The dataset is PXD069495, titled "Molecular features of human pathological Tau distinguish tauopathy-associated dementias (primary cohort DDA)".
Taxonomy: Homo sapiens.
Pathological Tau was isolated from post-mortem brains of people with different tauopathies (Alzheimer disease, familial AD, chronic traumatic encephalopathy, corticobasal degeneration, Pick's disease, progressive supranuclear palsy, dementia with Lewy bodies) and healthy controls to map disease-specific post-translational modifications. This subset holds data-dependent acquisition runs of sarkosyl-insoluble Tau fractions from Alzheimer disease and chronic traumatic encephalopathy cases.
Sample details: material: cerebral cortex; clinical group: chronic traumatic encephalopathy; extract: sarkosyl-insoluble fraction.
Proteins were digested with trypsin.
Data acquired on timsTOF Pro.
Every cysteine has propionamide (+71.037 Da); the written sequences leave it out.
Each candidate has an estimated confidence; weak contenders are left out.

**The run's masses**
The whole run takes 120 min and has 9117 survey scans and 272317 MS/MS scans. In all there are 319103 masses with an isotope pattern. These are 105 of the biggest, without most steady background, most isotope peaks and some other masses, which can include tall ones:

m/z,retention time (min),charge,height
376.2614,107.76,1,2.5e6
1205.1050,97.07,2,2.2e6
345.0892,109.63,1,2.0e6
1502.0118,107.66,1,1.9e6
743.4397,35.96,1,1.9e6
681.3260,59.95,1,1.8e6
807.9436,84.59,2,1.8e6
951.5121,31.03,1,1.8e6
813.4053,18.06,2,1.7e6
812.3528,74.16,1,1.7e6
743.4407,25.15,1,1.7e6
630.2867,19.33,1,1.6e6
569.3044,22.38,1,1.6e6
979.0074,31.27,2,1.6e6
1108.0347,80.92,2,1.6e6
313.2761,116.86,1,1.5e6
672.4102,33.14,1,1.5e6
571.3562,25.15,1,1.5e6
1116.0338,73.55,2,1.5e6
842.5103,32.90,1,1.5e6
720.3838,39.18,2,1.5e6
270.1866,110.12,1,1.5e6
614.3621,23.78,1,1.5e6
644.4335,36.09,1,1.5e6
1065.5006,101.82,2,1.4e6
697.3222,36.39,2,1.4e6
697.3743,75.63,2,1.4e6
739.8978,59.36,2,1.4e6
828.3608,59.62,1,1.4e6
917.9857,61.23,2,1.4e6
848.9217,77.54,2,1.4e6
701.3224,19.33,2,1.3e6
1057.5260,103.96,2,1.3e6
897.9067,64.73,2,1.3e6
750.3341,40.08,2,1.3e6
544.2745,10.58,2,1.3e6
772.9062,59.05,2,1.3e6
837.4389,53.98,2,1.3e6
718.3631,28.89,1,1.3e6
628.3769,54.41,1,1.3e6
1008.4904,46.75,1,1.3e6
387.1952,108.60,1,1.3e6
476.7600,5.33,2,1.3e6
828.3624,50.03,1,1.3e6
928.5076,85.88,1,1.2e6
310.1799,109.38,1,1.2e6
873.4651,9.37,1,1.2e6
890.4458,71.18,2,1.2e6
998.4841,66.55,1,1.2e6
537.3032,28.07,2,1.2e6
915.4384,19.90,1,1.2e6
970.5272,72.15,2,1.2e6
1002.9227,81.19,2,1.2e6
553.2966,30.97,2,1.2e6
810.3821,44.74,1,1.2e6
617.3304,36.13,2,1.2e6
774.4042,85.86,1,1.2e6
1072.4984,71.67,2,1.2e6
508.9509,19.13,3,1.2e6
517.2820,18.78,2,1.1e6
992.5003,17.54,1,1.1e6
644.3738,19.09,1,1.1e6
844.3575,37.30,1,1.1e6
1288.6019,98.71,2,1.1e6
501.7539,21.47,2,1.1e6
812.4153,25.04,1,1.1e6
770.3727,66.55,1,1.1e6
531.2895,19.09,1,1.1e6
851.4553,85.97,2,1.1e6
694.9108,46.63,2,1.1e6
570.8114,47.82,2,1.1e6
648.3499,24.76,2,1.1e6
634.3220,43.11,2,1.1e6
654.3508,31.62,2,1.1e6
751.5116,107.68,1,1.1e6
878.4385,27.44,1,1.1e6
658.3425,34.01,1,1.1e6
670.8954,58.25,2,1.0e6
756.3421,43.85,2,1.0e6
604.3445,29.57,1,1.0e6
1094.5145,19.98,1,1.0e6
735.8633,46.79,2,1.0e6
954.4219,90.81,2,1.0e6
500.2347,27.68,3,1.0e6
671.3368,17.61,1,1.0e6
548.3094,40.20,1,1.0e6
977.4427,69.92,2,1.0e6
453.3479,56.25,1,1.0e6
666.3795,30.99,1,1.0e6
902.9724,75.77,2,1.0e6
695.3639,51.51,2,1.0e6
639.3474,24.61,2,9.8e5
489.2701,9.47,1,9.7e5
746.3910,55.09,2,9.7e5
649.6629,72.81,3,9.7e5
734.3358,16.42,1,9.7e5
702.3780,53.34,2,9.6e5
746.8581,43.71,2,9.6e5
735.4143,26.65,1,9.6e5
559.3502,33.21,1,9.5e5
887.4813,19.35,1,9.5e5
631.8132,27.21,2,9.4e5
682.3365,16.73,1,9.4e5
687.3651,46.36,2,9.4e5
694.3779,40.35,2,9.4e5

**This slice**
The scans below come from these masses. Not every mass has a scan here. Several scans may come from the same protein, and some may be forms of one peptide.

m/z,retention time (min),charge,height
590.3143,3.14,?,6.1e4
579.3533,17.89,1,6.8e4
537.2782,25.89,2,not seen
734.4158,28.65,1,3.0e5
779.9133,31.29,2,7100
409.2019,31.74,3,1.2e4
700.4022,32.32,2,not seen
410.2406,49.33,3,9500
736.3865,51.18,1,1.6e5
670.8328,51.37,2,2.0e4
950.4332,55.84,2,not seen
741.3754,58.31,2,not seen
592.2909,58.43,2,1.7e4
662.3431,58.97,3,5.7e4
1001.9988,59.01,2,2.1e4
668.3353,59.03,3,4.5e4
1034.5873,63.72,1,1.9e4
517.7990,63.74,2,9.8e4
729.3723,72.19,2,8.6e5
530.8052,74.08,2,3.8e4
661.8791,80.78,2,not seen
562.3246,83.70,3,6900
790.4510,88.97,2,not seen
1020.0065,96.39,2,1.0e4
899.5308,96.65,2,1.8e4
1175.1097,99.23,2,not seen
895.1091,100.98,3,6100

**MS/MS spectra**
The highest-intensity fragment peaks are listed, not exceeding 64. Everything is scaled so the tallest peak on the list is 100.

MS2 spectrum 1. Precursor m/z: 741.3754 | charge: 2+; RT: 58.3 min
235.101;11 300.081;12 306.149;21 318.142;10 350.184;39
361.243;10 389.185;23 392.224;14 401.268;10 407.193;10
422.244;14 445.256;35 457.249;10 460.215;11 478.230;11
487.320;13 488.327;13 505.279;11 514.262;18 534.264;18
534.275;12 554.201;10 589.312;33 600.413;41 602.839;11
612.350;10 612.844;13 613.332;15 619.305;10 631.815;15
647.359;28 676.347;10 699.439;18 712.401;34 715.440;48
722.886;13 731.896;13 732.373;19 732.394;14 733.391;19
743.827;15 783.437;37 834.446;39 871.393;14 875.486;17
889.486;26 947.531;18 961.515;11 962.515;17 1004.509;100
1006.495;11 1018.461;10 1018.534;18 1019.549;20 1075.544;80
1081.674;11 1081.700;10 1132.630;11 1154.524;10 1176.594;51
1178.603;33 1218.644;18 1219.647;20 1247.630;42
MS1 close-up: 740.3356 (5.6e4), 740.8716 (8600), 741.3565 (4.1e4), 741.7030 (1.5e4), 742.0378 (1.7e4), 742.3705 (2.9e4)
Annotated peaks: {"487.320": "y5", "600.413": "y6", "715.440": "y7", "889.486": "y8", "1004.509": "y9", "1075.544": "y10", "1176.594": "y11", "1247.630": "y12", "306.149": "b3", "407.193": "b4", "478.230": "b5", "389.185": "b4-H2O", "460.215": "b5-H2O"}
Assignment: AYATADCDLGAVLK
ID confidence: 99%
From: Pyruvate dehydrogenase protein X component, mitochondrial (PDHX, O00330)

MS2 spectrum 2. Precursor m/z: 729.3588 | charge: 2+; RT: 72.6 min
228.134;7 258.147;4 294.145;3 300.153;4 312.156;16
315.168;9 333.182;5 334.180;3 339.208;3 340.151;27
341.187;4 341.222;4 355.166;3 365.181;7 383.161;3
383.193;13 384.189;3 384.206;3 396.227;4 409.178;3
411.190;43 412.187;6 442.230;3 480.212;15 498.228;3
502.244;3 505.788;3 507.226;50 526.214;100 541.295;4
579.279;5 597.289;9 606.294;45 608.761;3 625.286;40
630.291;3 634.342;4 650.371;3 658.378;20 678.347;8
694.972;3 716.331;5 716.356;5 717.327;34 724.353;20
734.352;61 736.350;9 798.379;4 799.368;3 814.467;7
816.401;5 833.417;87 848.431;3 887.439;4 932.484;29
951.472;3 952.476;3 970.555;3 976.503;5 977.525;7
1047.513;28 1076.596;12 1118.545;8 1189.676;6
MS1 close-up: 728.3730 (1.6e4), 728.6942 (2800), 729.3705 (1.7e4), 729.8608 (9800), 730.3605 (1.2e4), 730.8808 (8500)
Annotated peaks: {"333.182": "y3", "507.226": "y4", "606.294": "y5", "734.352": "y6", "833.417": "y7", "932.484": "y8", "1047.513": "y9", "1118.545": "y10", "340.151": "b3", "411.190": "b4", "526.214": "b5", "625.286": "b6", "724.353": "b7", "951.472": "b9", "315.168": "y3-H2O", "716.331": "y6-H2O", "717.327": "y6-NH3", "816.401": "y7-NH3", "312.156": "a3", "383.193": "a4", "597.289": "a6", "228.134": "internal VQ", "442.230": "internal DVVQ", "952.476": "b9 isotope"}
Assignment: (-17.03)-QDLADVVQVCEGK
ID confidence: 99%
From: Cytoplasmic dynein 1 heavy chain 1 (DYNC1H1, Q14204)

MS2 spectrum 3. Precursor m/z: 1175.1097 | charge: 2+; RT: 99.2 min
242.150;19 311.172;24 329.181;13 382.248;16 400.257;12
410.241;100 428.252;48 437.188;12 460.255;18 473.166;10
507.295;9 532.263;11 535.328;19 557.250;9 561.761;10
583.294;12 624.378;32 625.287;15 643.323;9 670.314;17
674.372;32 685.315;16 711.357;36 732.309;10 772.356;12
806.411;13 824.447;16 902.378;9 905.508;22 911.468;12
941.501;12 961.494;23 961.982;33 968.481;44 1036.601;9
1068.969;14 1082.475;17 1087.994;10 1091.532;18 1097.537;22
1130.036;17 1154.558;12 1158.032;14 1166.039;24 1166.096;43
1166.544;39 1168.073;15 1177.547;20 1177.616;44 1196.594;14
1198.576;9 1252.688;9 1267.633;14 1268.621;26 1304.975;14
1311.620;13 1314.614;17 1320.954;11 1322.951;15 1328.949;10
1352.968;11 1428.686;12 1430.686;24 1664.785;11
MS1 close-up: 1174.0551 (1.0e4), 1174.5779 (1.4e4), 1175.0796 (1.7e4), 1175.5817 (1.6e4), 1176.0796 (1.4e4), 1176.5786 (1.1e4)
Annotated peaks: {"583.294": "y4", "711.357": "y5", "911.468": "y7", "968.481": "y8", "1097.537": "y9", "1198.576": "y10", "961.494": "y17++", "242.150": "b2", "329.181": "b3", "428.252": "b4", "624.378": "b6", "824.447": "b8", "1036.601": "b10", "1252.688": "b12", "311.172": "b3-H2O", "410.241": "b4-H2O", "507.295": "b5-H2O", "905.508": "b9-H2O", "400.257": "a4", "1166.096": "p-H2O++"}
Assignment: IQSVPVAEVLDTEGSIQNFFR
ID confidence: 99%
From: Phosphatidylinositol 3-kinase catalytic subunit type 3 (PIK3C3, Q8NEB9)

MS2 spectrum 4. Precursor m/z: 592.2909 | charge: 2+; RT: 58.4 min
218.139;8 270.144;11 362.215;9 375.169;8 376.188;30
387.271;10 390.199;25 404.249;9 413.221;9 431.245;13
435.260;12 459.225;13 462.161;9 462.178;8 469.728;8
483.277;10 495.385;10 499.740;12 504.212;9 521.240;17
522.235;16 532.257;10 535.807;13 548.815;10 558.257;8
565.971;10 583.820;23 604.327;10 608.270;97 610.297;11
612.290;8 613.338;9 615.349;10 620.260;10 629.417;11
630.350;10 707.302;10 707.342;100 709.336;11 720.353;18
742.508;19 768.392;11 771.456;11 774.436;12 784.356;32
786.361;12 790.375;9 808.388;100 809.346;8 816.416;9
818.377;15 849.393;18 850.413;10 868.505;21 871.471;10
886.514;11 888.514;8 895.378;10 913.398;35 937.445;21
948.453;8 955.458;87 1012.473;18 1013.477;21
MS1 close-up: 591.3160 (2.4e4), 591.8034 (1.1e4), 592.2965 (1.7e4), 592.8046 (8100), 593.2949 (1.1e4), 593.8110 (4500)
Annotated peaks: {"390.199": "y3", "521.240": "y4", "608.270": "y5", "707.342": "y6", "808.388": "y7", "955.458": "y8", "376.188": "b3", "504.212": "y4-NH3", "790.375": "y7-H2O", "937.445": "y8-H2O", "459.225": "b4-H2O"}
Assignment: DIFTVSMNEK
ID confidence: 99%
From: Sulfotransferase 4A1 (SULT4A1, Q9BR01)

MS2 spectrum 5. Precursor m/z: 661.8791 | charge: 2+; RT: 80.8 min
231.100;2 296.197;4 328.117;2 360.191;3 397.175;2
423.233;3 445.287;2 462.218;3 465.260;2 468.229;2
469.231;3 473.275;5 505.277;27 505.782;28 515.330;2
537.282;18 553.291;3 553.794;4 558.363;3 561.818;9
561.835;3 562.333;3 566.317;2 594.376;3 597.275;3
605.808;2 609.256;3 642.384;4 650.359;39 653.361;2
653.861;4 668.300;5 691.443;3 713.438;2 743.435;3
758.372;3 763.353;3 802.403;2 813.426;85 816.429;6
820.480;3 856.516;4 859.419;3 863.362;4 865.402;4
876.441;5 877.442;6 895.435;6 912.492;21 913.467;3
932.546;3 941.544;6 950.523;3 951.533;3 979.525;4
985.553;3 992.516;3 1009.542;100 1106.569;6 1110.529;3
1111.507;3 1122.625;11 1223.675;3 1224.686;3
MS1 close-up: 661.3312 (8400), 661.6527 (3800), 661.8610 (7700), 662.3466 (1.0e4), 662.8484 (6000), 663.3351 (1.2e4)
Annotated peaks: {"423.233": "y3", "537.282": "y4", "650.359": "y5", "813.426": "y6", "912.492": "y7", "1009.542": "y8", "505.277": "y8++", "1122.625": "y9", "561.818": "y9++", "1223.675": "y10", "992.516": "y8-NH3", "296.197": "b3-H2O", "653.361": "p-NH3++", "360.191": "internal PVY", "473.275": "internal LPVY", "505.782": "y8++ isotope", "1224.686": "y10 isotope"}
Assignment: VTLPVYLNFTR
ID confidence: 99%
From: Cytoplasmic dynein 1 heavy chain 1 (DYNC1H1, Q14204)

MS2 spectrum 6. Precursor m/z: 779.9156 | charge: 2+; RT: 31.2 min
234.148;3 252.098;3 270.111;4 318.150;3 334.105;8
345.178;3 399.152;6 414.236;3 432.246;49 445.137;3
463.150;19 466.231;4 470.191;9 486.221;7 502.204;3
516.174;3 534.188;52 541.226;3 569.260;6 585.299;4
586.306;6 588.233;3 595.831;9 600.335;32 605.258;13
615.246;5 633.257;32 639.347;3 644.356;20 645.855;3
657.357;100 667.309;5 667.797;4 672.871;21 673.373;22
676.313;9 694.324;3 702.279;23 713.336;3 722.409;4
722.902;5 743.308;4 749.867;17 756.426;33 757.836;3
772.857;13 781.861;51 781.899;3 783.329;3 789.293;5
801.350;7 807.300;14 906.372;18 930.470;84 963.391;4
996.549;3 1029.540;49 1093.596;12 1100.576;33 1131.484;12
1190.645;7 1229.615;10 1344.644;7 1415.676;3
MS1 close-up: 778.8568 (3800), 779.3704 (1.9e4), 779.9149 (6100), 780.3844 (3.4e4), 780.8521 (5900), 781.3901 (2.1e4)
Annotated peaks: {"585.299": "y5", "996.549": "y9", "1093.596": "y10", "1190.645": "y11", "595.831": "y11++", "644.356": "y12++", "672.871": "y13++", "722.409": "y14++", "466.231": "b5", "673.373": "y13++ isotope"}
Assignment: DVGPPPPVSKPSEPR
ID confidence: 90%
From: Pyruvate dehydrogenase protein X component, mitochondrial (PDHX, O00330)

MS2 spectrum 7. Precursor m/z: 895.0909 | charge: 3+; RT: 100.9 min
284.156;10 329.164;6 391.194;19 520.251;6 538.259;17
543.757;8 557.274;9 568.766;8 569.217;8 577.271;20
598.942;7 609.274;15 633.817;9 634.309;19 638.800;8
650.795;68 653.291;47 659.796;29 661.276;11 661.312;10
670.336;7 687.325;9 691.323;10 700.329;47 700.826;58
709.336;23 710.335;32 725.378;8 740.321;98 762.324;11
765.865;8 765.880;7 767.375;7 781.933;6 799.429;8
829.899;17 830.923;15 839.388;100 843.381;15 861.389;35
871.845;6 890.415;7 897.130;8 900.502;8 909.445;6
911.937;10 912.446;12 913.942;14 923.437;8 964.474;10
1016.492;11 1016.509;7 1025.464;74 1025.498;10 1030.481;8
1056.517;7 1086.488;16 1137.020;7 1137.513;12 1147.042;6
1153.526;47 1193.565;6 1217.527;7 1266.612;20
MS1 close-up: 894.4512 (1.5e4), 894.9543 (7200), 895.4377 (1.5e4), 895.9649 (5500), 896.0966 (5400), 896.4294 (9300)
Annotated peaks: {"391.194": "y3", "538.259": "y4", "653.291": "y5", "740.321": "y6", "839.388": "y7", "1025.464": "y8", "1153.526": "y9", "577.271": "y9++", "1266.612": "y10", "633.817": "y10++", "911.937": "y16++", "661.276": "b5", "762.324": "b6", "861.389": "b7", "1086.488": "b10", "543.757": "b10++", "1217.527": "b11", "609.274": "b11++", "659.796": "b12++", "709.336": "b13++", "765.880": "b14++", "829.899": "b15++", "1147.042": "b20++", "520.251": "y4-H2O", "843.381": "b7-H2O", "650.795": "b12-H2O++", "700.329": "b13-H2O++", "913.942": "b16-H2O++", "557.274": "internal PAGMTV", "700.826": "b13-H2O++ isotope", "912.446": "y16++ isotope"}
Assignment: SWSHYTVPAGMTVIQWVSDFSER
ID confidence: 99%
From: Cytoplasmic dynein 1 heavy chain 1 (DYNC1H1, Q14204)

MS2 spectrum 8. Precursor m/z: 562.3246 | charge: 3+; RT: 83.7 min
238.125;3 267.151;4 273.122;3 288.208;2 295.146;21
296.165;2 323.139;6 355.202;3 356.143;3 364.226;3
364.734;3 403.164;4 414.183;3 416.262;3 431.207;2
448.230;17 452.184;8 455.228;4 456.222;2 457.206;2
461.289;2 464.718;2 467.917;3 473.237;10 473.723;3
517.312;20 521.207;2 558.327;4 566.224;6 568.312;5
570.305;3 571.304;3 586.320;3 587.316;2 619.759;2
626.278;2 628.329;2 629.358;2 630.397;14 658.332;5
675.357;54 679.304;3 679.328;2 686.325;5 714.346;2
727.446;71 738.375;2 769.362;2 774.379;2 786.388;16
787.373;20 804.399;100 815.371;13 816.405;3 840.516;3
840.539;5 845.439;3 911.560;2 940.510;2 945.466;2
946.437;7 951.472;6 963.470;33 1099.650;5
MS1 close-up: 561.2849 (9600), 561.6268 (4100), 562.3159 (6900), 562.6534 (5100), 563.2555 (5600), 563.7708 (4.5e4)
Annotated peaks: {"288.208": "y2", "416.262": "y3", "517.312": "y4", "630.397": "y5", "727.446": "y6", "364.226": "y6++", "840.539": "y7", "911.560": "y8", "1099.650": "y10", "473.237": "b5", "586.320": "b6", "845.439": "b9", "455.228": "b5-H2O", "568.312": "b6-H2O", "940.510": "b10-H2O", "558.327": "a6", "273.122": "internal SNA"}
Assignment: SLSNAISTALPLTQLR
ID confidence: 99%
From: Cytoplasmic dynein 1 heavy chain 1 (DYNC1H1, Q14204)

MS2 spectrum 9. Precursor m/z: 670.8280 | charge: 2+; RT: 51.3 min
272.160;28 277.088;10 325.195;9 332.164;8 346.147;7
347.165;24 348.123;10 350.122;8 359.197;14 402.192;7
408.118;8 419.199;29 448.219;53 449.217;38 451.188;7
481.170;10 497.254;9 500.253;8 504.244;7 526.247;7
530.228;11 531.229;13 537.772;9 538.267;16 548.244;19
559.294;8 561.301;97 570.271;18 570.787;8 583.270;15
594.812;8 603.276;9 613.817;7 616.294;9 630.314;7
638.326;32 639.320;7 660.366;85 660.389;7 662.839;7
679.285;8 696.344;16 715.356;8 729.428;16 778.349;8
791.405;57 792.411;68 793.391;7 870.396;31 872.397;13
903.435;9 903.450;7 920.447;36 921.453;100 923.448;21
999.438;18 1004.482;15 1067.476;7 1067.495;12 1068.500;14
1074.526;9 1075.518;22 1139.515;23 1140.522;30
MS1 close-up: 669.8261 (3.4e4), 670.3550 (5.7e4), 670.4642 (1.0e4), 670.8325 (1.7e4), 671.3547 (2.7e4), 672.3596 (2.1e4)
Annotated peaks: {"583.270": "y4", "696.344": "y5", "870.396": "y6", "999.438": "y7", "921.453": "b7", "402.192": "y3-H2O", "548.244": "y8-NH3++", "903.435": "b7-H2O"}
Assignment: EVIECLYACR
ID confidence: 98%
From: Calsyntenin-3 (CLSTN3, Q9BQT9)

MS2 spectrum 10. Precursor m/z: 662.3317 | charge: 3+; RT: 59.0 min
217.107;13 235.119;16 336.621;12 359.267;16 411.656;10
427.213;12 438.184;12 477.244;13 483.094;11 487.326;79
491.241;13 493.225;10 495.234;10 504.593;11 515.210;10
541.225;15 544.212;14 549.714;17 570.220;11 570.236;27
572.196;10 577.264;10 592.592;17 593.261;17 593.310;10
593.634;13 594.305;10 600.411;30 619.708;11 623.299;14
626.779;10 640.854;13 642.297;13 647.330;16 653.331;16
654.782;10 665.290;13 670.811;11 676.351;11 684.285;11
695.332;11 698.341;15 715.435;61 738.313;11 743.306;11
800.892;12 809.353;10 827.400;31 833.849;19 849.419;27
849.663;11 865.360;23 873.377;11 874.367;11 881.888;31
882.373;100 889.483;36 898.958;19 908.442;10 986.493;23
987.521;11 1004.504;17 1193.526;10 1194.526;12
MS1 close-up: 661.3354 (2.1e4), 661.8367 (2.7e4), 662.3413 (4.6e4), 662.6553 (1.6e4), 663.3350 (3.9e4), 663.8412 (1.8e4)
Relative to scan 1, the neutral mass is about 503.24 Da heavier. Shared peaks include that scan's y5, y6, y7, y8 and y9.
Annotated peaks: {"359.267": "y3", "487.326": "y5", "600.411": "y6", "715.435": "y7", "889.483": "y8", "1004.504": "y9", "800.892": "y15++", "849.419": "y16++", "898.958": "y17++", "593.310": "b6", "827.400": "b8", "491.241": "b10++", "986.493": "y9-H2O", "626.779": "b12-H2O++", "684.285": "b13-H2O++", "623.299": "internal PHAYAT(-18.01)"}
Assignment: STVPHAYAT(-18.01)ADCDLGAVLK
ID confidence: 80%
Competing matches: STVPHAYATAD(-18.01)CDLGAVLK (10%)
The fragments leave the site open.
From: Pyruvate dehydrogenase protein X component, mitochondrial (PDHX, O00330)

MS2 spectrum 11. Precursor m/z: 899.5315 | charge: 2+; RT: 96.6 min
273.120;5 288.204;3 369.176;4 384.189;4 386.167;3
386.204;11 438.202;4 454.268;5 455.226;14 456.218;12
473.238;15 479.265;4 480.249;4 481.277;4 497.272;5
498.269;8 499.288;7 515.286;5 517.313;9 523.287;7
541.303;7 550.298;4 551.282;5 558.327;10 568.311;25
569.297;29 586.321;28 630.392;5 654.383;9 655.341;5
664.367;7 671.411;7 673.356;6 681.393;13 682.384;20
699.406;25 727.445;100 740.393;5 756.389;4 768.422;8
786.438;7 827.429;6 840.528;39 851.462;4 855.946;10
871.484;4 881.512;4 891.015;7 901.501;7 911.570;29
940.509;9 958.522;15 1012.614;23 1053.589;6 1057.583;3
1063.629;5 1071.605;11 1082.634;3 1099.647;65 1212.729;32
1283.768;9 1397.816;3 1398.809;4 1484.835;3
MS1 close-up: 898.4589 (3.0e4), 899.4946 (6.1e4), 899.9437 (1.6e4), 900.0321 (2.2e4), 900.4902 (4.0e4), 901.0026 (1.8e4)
Relative to scan 8, the neutral mass is about 113.10 Da heavier. Shared peaks include that scan's y2, y4, y5, y6, y7, y8 and y10. Moved by the same mass: that scan's b5 to 586.321 (b6 here), b6 to 699.406 (b7 here), b9 to 958.522 (b10 here).
Annotated peaks: {"288.204": "y2", "517.313": "y4", "630.392": "y5", "727.445": "y6", "840.528": "y7", "911.570": "y8", "1012.614": "y9", "1099.647": "y10", "1212.729": "y11", "1283.768": "y12", "1397.816": "y13", "1484.835": "y14", "515.286": "b5", "586.321": "b6", "699.406": "b7", "786.438": "b8", "958.522": "b10", "1071.605": "b11", "1082.634": "y10-NH3", "497.272": "b5-H2O", "568.311": "b6-H2O", "569.297": "b6-NH3", "681.393": "b7-H2O", "682.384": "b7-NH3", "768.422": "b8-H2O", "940.509": "b10-H2O", "1053.589": "b11-H2O", "558.327": "a6", "671.411": "a7", "891.015": "p-NH3++", "273.120": "internal SNA", "386.204": "internal LSNA", "1398.809": "y13 isotope"}
Assignment: LSLSNAISTALPLTQLR
ID confidence: 99%
From: Cytoplasmic dynein 1 heavy chain 1 (DYNC1H1, Q14204)

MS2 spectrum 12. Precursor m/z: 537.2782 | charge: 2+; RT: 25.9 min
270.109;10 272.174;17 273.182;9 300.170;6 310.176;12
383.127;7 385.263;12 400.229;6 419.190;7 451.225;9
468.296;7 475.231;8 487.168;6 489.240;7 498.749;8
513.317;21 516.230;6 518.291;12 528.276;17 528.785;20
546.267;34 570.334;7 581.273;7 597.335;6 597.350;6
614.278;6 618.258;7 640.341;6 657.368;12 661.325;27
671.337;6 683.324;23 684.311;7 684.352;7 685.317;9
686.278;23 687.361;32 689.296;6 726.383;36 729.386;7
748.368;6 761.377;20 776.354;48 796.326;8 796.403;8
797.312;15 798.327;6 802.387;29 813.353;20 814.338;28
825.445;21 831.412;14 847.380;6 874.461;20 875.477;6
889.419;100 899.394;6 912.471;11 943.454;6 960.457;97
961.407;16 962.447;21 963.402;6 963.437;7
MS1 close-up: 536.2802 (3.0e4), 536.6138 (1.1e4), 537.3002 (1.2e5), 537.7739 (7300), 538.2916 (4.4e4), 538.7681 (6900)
Annotated peaks: {"272.174": "y2", "385.263": "y3", "513.317": "y4", "687.361": "y5", "889.419": "y7", "960.457": "y8", "689.296": "b6", "802.387": "b7", "943.454": "y8-NH3", "528.276": "p-H2O++"}
Assignment: IASDCQLPR
ID confidence: 99%
From: Sodium channel protein type 1 subunit alpha (SCN1A, P35498)

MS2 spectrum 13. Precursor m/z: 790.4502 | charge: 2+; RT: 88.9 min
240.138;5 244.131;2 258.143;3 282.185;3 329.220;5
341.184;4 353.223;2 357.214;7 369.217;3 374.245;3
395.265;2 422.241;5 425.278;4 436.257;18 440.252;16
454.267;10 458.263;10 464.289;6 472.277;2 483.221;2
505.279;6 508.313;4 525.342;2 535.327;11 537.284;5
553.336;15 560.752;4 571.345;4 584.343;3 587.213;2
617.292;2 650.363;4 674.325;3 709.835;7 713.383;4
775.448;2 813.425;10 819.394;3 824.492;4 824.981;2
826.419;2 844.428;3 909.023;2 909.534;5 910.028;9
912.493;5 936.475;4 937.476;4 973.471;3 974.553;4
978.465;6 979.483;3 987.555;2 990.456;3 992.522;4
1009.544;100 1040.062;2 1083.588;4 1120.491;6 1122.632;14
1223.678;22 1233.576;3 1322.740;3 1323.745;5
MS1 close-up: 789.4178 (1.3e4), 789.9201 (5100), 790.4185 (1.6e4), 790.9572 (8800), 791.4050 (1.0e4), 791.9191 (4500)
Compared with scan 5, this peptide measures about 257.14 Da heavier. Shared peaks include that scan's y4, y5, y6, y7, y8, y8++, y9 and y10.
Annotated peaks: {"537.284": "y4", "650.363": "y5", "813.425": "y6", "912.493": "y7", "1009.544": "y8", "505.279": "y8++", "1122.632": "y9", "1223.678": "y10", "1322.740": "y11", "258.143": "b3", "357.214": "b4", "458.263": "b5", "571.345": "b6", "992.522": "y8-NH3", "240.138": "b3-H2O", "440.252": "b5-H2O", "553.336": "b6-H2O", "329.220": "a4", "1323.745": "y11 isotope"}
Assignment: ASVVTLPVYLNFTR
ID confidence: 99%
From: Cytoplasmic dynein 1 heavy chain 1 (DYNC1H1, Q14204)

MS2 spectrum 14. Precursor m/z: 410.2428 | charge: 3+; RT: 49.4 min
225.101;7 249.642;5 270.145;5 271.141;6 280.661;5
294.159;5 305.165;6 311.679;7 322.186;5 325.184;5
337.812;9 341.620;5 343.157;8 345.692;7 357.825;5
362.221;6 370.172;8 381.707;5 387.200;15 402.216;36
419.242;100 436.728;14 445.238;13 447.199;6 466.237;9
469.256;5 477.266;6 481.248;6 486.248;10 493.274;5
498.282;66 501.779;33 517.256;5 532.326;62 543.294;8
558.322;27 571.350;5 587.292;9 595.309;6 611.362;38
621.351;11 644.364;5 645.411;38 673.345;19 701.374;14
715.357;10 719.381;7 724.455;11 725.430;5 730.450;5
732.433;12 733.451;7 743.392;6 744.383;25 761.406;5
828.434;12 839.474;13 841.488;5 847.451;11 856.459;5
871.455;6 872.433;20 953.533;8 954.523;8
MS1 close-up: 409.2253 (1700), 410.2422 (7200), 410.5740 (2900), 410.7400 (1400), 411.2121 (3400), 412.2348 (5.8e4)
Annotated peaks: {"387.200": "y3", "345.692": "y5++", "761.406": "y6", "445.238": "y7++", "501.779": "y8++", "558.322": "y9++", "370.172": "y3-NH3", "673.345": "y5-NH3", "743.392": "y6-H2O", "744.383": "y6-NH3", "871.455": "y7-H2O", "872.433": "y7-NH3", "436.728": "y7-NH3++"}
Assignment: LLIQAFRPDR
ID confidence: 99%
From: Cytoplasmic dynein 1 heavy chain 1 (DYNC1H1, Q14204)

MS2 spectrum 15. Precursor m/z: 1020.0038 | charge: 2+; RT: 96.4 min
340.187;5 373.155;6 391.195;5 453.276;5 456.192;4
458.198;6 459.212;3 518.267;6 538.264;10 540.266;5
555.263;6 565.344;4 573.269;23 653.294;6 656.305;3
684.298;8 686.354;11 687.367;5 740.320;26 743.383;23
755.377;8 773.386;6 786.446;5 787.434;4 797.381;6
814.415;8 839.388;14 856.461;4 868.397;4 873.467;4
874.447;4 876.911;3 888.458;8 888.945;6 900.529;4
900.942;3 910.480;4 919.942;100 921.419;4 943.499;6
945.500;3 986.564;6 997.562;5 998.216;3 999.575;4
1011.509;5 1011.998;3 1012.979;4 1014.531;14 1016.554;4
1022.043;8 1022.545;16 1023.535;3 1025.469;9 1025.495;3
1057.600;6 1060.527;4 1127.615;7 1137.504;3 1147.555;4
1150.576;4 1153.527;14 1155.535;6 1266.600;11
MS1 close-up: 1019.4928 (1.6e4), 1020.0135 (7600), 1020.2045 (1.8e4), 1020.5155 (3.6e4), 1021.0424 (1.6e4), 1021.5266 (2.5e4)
Against scan 7, the neutral mass is about 644.26 Da lighter. Recurring here: scan 7's y3, y4, y5, y6, y7, y8, y9 and y10. Moved by the same mass: that scan's b11 to 573.269 (b6 here).
Annotated peaks: {"391.195": "y3", "538.264": "y4", "653.294": "y5", "740.320": "y6", "839.388": "y7", "1025.469": "y8", "1153.527": "y9", "1266.600": "y10", "919.942": "y16++", "573.269": "b6", "773.386": "b8", "1014.531": "b10", "555.263": "b6-H2O", "656.305": "b7-H2O", "755.377": "b8-H2O", "373.155": "internal PAGM(+15.99)"}
Assignment: TVPAGM(+15.99)TVIQWVSDFSER
ID confidence: 95%
From: Cytoplasmic dynein 1 heavy chain 1 (DYNC1H1, Q14204)

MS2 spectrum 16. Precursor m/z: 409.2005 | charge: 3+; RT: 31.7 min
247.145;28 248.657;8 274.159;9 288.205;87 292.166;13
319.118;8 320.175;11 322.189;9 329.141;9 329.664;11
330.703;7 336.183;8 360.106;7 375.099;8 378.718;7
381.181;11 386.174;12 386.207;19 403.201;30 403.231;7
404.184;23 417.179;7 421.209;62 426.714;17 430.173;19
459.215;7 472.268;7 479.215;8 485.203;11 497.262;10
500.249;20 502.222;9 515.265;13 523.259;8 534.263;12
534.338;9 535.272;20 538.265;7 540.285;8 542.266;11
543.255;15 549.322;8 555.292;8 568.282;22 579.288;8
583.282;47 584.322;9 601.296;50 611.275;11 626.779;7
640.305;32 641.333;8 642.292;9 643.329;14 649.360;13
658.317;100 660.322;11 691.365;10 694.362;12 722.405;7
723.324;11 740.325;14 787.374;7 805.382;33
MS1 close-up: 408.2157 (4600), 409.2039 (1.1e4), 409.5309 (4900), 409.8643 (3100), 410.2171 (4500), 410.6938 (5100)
Annotated peaks: {"288.205": "y2", "403.231": "y3", "601.296": "y5", "658.317": "y6", "329.664": "y6++", "805.382": "y7", "403.201": "y7++", "292.166": "b2", "421.209": "b3", "568.282": "b4", "386.207": "y3-NH3", "583.282": "y5-H2O", "640.305": "y6-H2O", "787.374": "y7-H2O", "274.159": "b2-H2O", "404.184": "b3-NH3", "540.285": "a4"}
Assignment: KYEFGES(-18.01)DLR
ID confidence: 50%
Competing matches: KYEFGE(-18.01)SDLR (35%)
The fragments leave the site open.
From: Cytoplasmic dynein 1 heavy chain 1 (DYNC1H1, Q14204)

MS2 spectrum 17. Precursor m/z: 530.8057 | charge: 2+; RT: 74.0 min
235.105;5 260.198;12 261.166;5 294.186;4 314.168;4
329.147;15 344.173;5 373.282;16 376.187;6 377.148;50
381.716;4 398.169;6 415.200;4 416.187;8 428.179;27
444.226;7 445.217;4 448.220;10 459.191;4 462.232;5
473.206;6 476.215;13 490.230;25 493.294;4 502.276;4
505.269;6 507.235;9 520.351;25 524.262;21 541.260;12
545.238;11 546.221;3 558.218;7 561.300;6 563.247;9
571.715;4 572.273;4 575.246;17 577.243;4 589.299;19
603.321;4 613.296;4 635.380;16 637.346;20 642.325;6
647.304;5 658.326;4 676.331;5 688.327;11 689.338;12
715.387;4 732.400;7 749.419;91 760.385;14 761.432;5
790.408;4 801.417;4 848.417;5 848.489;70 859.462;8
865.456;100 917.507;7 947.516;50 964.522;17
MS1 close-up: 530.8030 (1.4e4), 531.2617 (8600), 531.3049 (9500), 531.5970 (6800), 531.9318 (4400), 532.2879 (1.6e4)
Annotated peaks: {"260.198": "y2", "373.282": "y3", "520.351": "y4", "635.380": "y5", "749.419": "y6", "848.489": "y7", "541.260": "b5", "688.327": "b6", "801.417": "b7", "732.400": "y6-NH3", "917.507": "y8-H2O", "294.186": "b3-H2O", "329.147": "internal VND", "376.187": "internal DFI", "377.148": "internal NDF", "476.215": "internal VNDF", "490.230": "internal NDFI"}
Assignment: (+26.02)-VSVNDFIIK
ID confidence: 85%
Competing matches: other (15%)
From: Pyruvate dehydrogenase protein X component, mitochondrial (PDHX, O00330)

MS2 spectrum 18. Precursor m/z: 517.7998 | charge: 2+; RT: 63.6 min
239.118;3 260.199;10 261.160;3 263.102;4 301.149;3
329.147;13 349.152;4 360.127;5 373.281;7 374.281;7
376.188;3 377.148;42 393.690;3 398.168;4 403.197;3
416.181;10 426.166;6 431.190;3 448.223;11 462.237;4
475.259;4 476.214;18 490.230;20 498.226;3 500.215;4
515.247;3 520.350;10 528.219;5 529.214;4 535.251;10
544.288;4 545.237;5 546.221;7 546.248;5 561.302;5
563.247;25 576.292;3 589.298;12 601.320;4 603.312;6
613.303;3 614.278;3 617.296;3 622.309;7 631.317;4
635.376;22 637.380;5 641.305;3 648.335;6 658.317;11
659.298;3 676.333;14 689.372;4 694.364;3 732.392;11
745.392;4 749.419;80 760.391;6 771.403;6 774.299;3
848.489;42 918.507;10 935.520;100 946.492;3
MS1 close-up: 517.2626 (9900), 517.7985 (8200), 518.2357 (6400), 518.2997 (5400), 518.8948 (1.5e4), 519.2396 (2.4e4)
Compared with scan 17, the neutral mass is about 26.01 Da lighter. Shared peaks include that scan's y2, y3, y4, y5, y6 and y7. Moved by the same mass: that scan's b5 to 515.247.
Annotated peaks: {"260.199": "y2", "373.281": "y3", "520.350": "y4", "635.376": "y5", "749.419": "y6", "848.489": "y7", "935.520": "y8", "515.247": "b5", "732.392": "y6-NH3", "261.160": "internal FI", "263.102": "internal DF", "301.149": "internal SVN", "329.147": "internal VND", "376.188": "internal DFI", "377.148": "internal NDF", "416.181": "internal SVND", "476.214": "internal VNDF", "490.230": "internal NDFI"}
Assignment: VSVNDFIIK
ID confidence: 99%
From: Pyruvate dehydrogenase protein X component, mitochondrial (PDHX, O00330)

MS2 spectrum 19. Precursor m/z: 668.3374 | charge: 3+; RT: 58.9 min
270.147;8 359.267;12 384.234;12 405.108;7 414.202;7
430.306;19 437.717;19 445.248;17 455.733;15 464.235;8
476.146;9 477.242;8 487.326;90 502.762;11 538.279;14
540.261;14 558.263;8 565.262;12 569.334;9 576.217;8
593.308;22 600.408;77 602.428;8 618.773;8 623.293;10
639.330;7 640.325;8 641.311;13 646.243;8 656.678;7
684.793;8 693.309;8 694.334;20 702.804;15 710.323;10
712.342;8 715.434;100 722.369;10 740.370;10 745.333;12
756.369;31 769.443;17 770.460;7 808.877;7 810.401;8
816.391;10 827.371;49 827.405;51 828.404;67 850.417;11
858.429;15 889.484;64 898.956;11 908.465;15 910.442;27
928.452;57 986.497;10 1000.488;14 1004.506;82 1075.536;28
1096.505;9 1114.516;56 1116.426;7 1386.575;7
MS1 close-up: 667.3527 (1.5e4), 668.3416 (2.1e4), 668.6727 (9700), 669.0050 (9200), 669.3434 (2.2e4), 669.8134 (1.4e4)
Against scan 1, this peptide measures about 521.25 Da heavier. Shared peaks include scan 1's y5, y6, y7, y8, y9 and y10. Moved by the same mass: scan 1's b3 to 827.405 (b8 here), b4 to 928.452 (b9 here).
Annotated peaks: {"359.267": "y3", "430.306": "y4", "487.326": "y5", "600.408": "y6", "715.434": "y7", "889.484": "y8", "445.248": "y8++", "1004.506": "y9", "502.762": "y9++", "1075.536": "y10", "538.279": "y10++", "858.429": "y16++", "639.330": "y18+++", "593.308": "b6", "756.369": "b7", "827.405": "b8", "414.202": "b8++", "928.452": "b9", "1114.516": "b11", "986.497": "y9-H2O", "898.956": "y17-H2O++", "270.147": "b3-H2O", "910.442": "b9-H2O", "455.733": "b9-H2O++", "1096.505": "b11-H2O", "405.108": "internal DCD", "476.146": "internal ADCD", "540.261": "internal PHAYA"}
Assignment: STVPHAYATADCDLGAVLK
ID confidence: 99%
From: Pyruvate dehydrogenase protein X component, mitochondrial (PDHX, O00330)

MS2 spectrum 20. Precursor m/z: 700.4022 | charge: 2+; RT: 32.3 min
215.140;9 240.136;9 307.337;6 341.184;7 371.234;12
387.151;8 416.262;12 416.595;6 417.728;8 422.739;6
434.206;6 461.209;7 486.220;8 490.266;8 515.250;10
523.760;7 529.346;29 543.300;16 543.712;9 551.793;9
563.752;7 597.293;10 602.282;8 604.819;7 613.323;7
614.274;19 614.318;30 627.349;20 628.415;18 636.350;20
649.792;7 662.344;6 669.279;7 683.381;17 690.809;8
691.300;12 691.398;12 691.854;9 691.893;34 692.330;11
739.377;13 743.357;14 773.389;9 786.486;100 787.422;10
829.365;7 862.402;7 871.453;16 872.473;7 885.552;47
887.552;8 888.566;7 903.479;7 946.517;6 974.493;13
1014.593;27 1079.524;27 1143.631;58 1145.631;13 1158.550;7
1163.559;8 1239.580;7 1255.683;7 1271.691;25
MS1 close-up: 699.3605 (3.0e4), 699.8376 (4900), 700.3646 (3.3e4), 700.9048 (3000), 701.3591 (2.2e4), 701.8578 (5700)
Annotated peaks: {"416.262": "y3", "529.346": "y4", "628.415": "y5", "786.486": "y7", "885.552": "y8", "1014.593": "y9", "1143.631": "y10", "1271.691": "y11", "636.350": "y11++", "515.250": "b4", "614.318": "b5", "871.453": "b8", "627.349": "y11-H2O++", "240.136": "b2-NH3", "597.293": "b5-NH3", "691.398": "p-H2O++", "691.893": "p-NH3++", "387.151": "internal QEE", "486.220": "internal QEEV"}
Assignment: KQEEVSAVIIQR
ID confidence: 99%
From: Sodium channel protein type 1 subunit alpha (SCN1A, P35498)

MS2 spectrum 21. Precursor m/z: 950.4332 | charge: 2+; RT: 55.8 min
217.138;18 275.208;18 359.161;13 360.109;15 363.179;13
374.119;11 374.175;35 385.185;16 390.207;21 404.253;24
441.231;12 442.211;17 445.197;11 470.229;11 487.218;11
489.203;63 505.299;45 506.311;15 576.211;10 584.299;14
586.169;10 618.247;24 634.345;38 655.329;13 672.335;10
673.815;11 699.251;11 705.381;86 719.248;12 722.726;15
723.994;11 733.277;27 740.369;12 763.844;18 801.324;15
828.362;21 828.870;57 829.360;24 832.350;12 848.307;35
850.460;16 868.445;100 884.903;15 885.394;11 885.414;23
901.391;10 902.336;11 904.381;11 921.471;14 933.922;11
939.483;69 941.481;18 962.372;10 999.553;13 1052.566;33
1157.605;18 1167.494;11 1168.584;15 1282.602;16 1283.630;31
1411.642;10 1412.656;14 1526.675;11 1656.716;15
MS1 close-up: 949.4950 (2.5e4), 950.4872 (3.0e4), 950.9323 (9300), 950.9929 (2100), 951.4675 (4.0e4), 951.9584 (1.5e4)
Annotated peaks: {"275.208": "y2", "404.253": "y3", "505.299": "y4", "634.345": "y5", "705.381": "y6", "868.445": "y7", "939.483": "y8", "1052.566": "y9", "584.299": "y10++", "1282.602": "y11", "1411.642": "y12", "1526.675": "y13", "763.844": "y13++", "828.362": "y14++", "884.903": "y15++", "374.175": "b3", "489.203": "b4", "618.247": "b5", "733.277": "b6", "848.307": "b7", "921.471": "y8-H2O", "217.138": "a2", "374.119": "internal EDE", "1412.656": "y12 isotope"}
Assignment: MLEDEDDLAYAETEKK
ID confidence: 99%
From: Cytoplasmic dynein 1 heavy chain 1 (DYNC1H1, Q14204)

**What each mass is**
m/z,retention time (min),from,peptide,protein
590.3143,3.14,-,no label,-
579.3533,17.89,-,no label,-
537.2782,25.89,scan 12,IASDCQLPR,SCN1A
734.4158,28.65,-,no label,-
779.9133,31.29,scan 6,DVGPPPPVSKPSEPR,PDHX
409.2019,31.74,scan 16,KYEFGES(-18.01)DLR (site uncertain),DYNC1H1
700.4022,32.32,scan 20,KQEEVSAVIIQR,SCN1A
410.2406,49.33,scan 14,LLIQAFRPDR,DYNC1H1
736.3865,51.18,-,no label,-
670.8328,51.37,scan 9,EVIECLYACR,CLSTN3
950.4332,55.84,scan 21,MLEDEDDLAYAETEKK,DYNC1H1
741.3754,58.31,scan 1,AYATADCDLGAVLK,PDHX
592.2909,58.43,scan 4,DIFTVSMNEK,SULT4A1
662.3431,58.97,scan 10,STVPHAYAT(-18.01)ADCDLGAVLK (site uncertain),PDHX
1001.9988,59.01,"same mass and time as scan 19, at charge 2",STVPHAYATADCDLGAVLK,PDHX
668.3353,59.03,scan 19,STVPHAYATADCDLGAVLK,PDHX
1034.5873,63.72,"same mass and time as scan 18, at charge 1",VSVNDFIIK,PDHX
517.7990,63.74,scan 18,VSVNDFIIK,PDHX
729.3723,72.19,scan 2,(-17.03)-QDLADVVQVCEGK,DYNC1H1
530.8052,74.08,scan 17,(+26.02)-VSVNDFIIK,PDHX
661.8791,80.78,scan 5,VTLPVYLNFTR,DYNC1H1
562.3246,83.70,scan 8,SLSNAISTALPLTQLR,DYNC1H1
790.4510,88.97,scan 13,ASVVTLPVYLNFTR,DYNC1H1
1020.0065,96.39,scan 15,TVPAGM(+15.99)TVIQWVSDFSER,DYNC1H1
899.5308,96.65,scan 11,LSLSNAISTALPLTQLR,DYNC1H1
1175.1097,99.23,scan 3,IQSVPVAEVLDTEGSIQNFFR,PIK3C3
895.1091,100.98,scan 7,SWSHYTVPAGMTVIQWVSDFSER,DYNC1H1

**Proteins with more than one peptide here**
- Scans 1, 6, 10, 17, 18 and 19: 4 peptides of Pyruvate dehydrogenase protein X component, mitochondrial (PDHX, O00330). These scans cover residues 146-160, 296-314 and 326-334 of its 501 residues.
- Scans 2, 5, 7, 8, 11, 13, 14, 15, 16 and 21: 10 peptides of Cytoplasmic dynein 1 heavy chain 1 (DYNC1H1, Q14204). These scans cover residues 3991-4000, 4204-4213, 4348-4363, 4429-4441, 4463-4485, 4575-4591 and 4602-4615 of its 4646 residues.
- Scans 12 and 20: 2 peptides of Sodium channel protein type 1 subunit alpha (SCN1A, P35498). These scans cover residues 923-931 and 1913-1924 of its 2009 residues.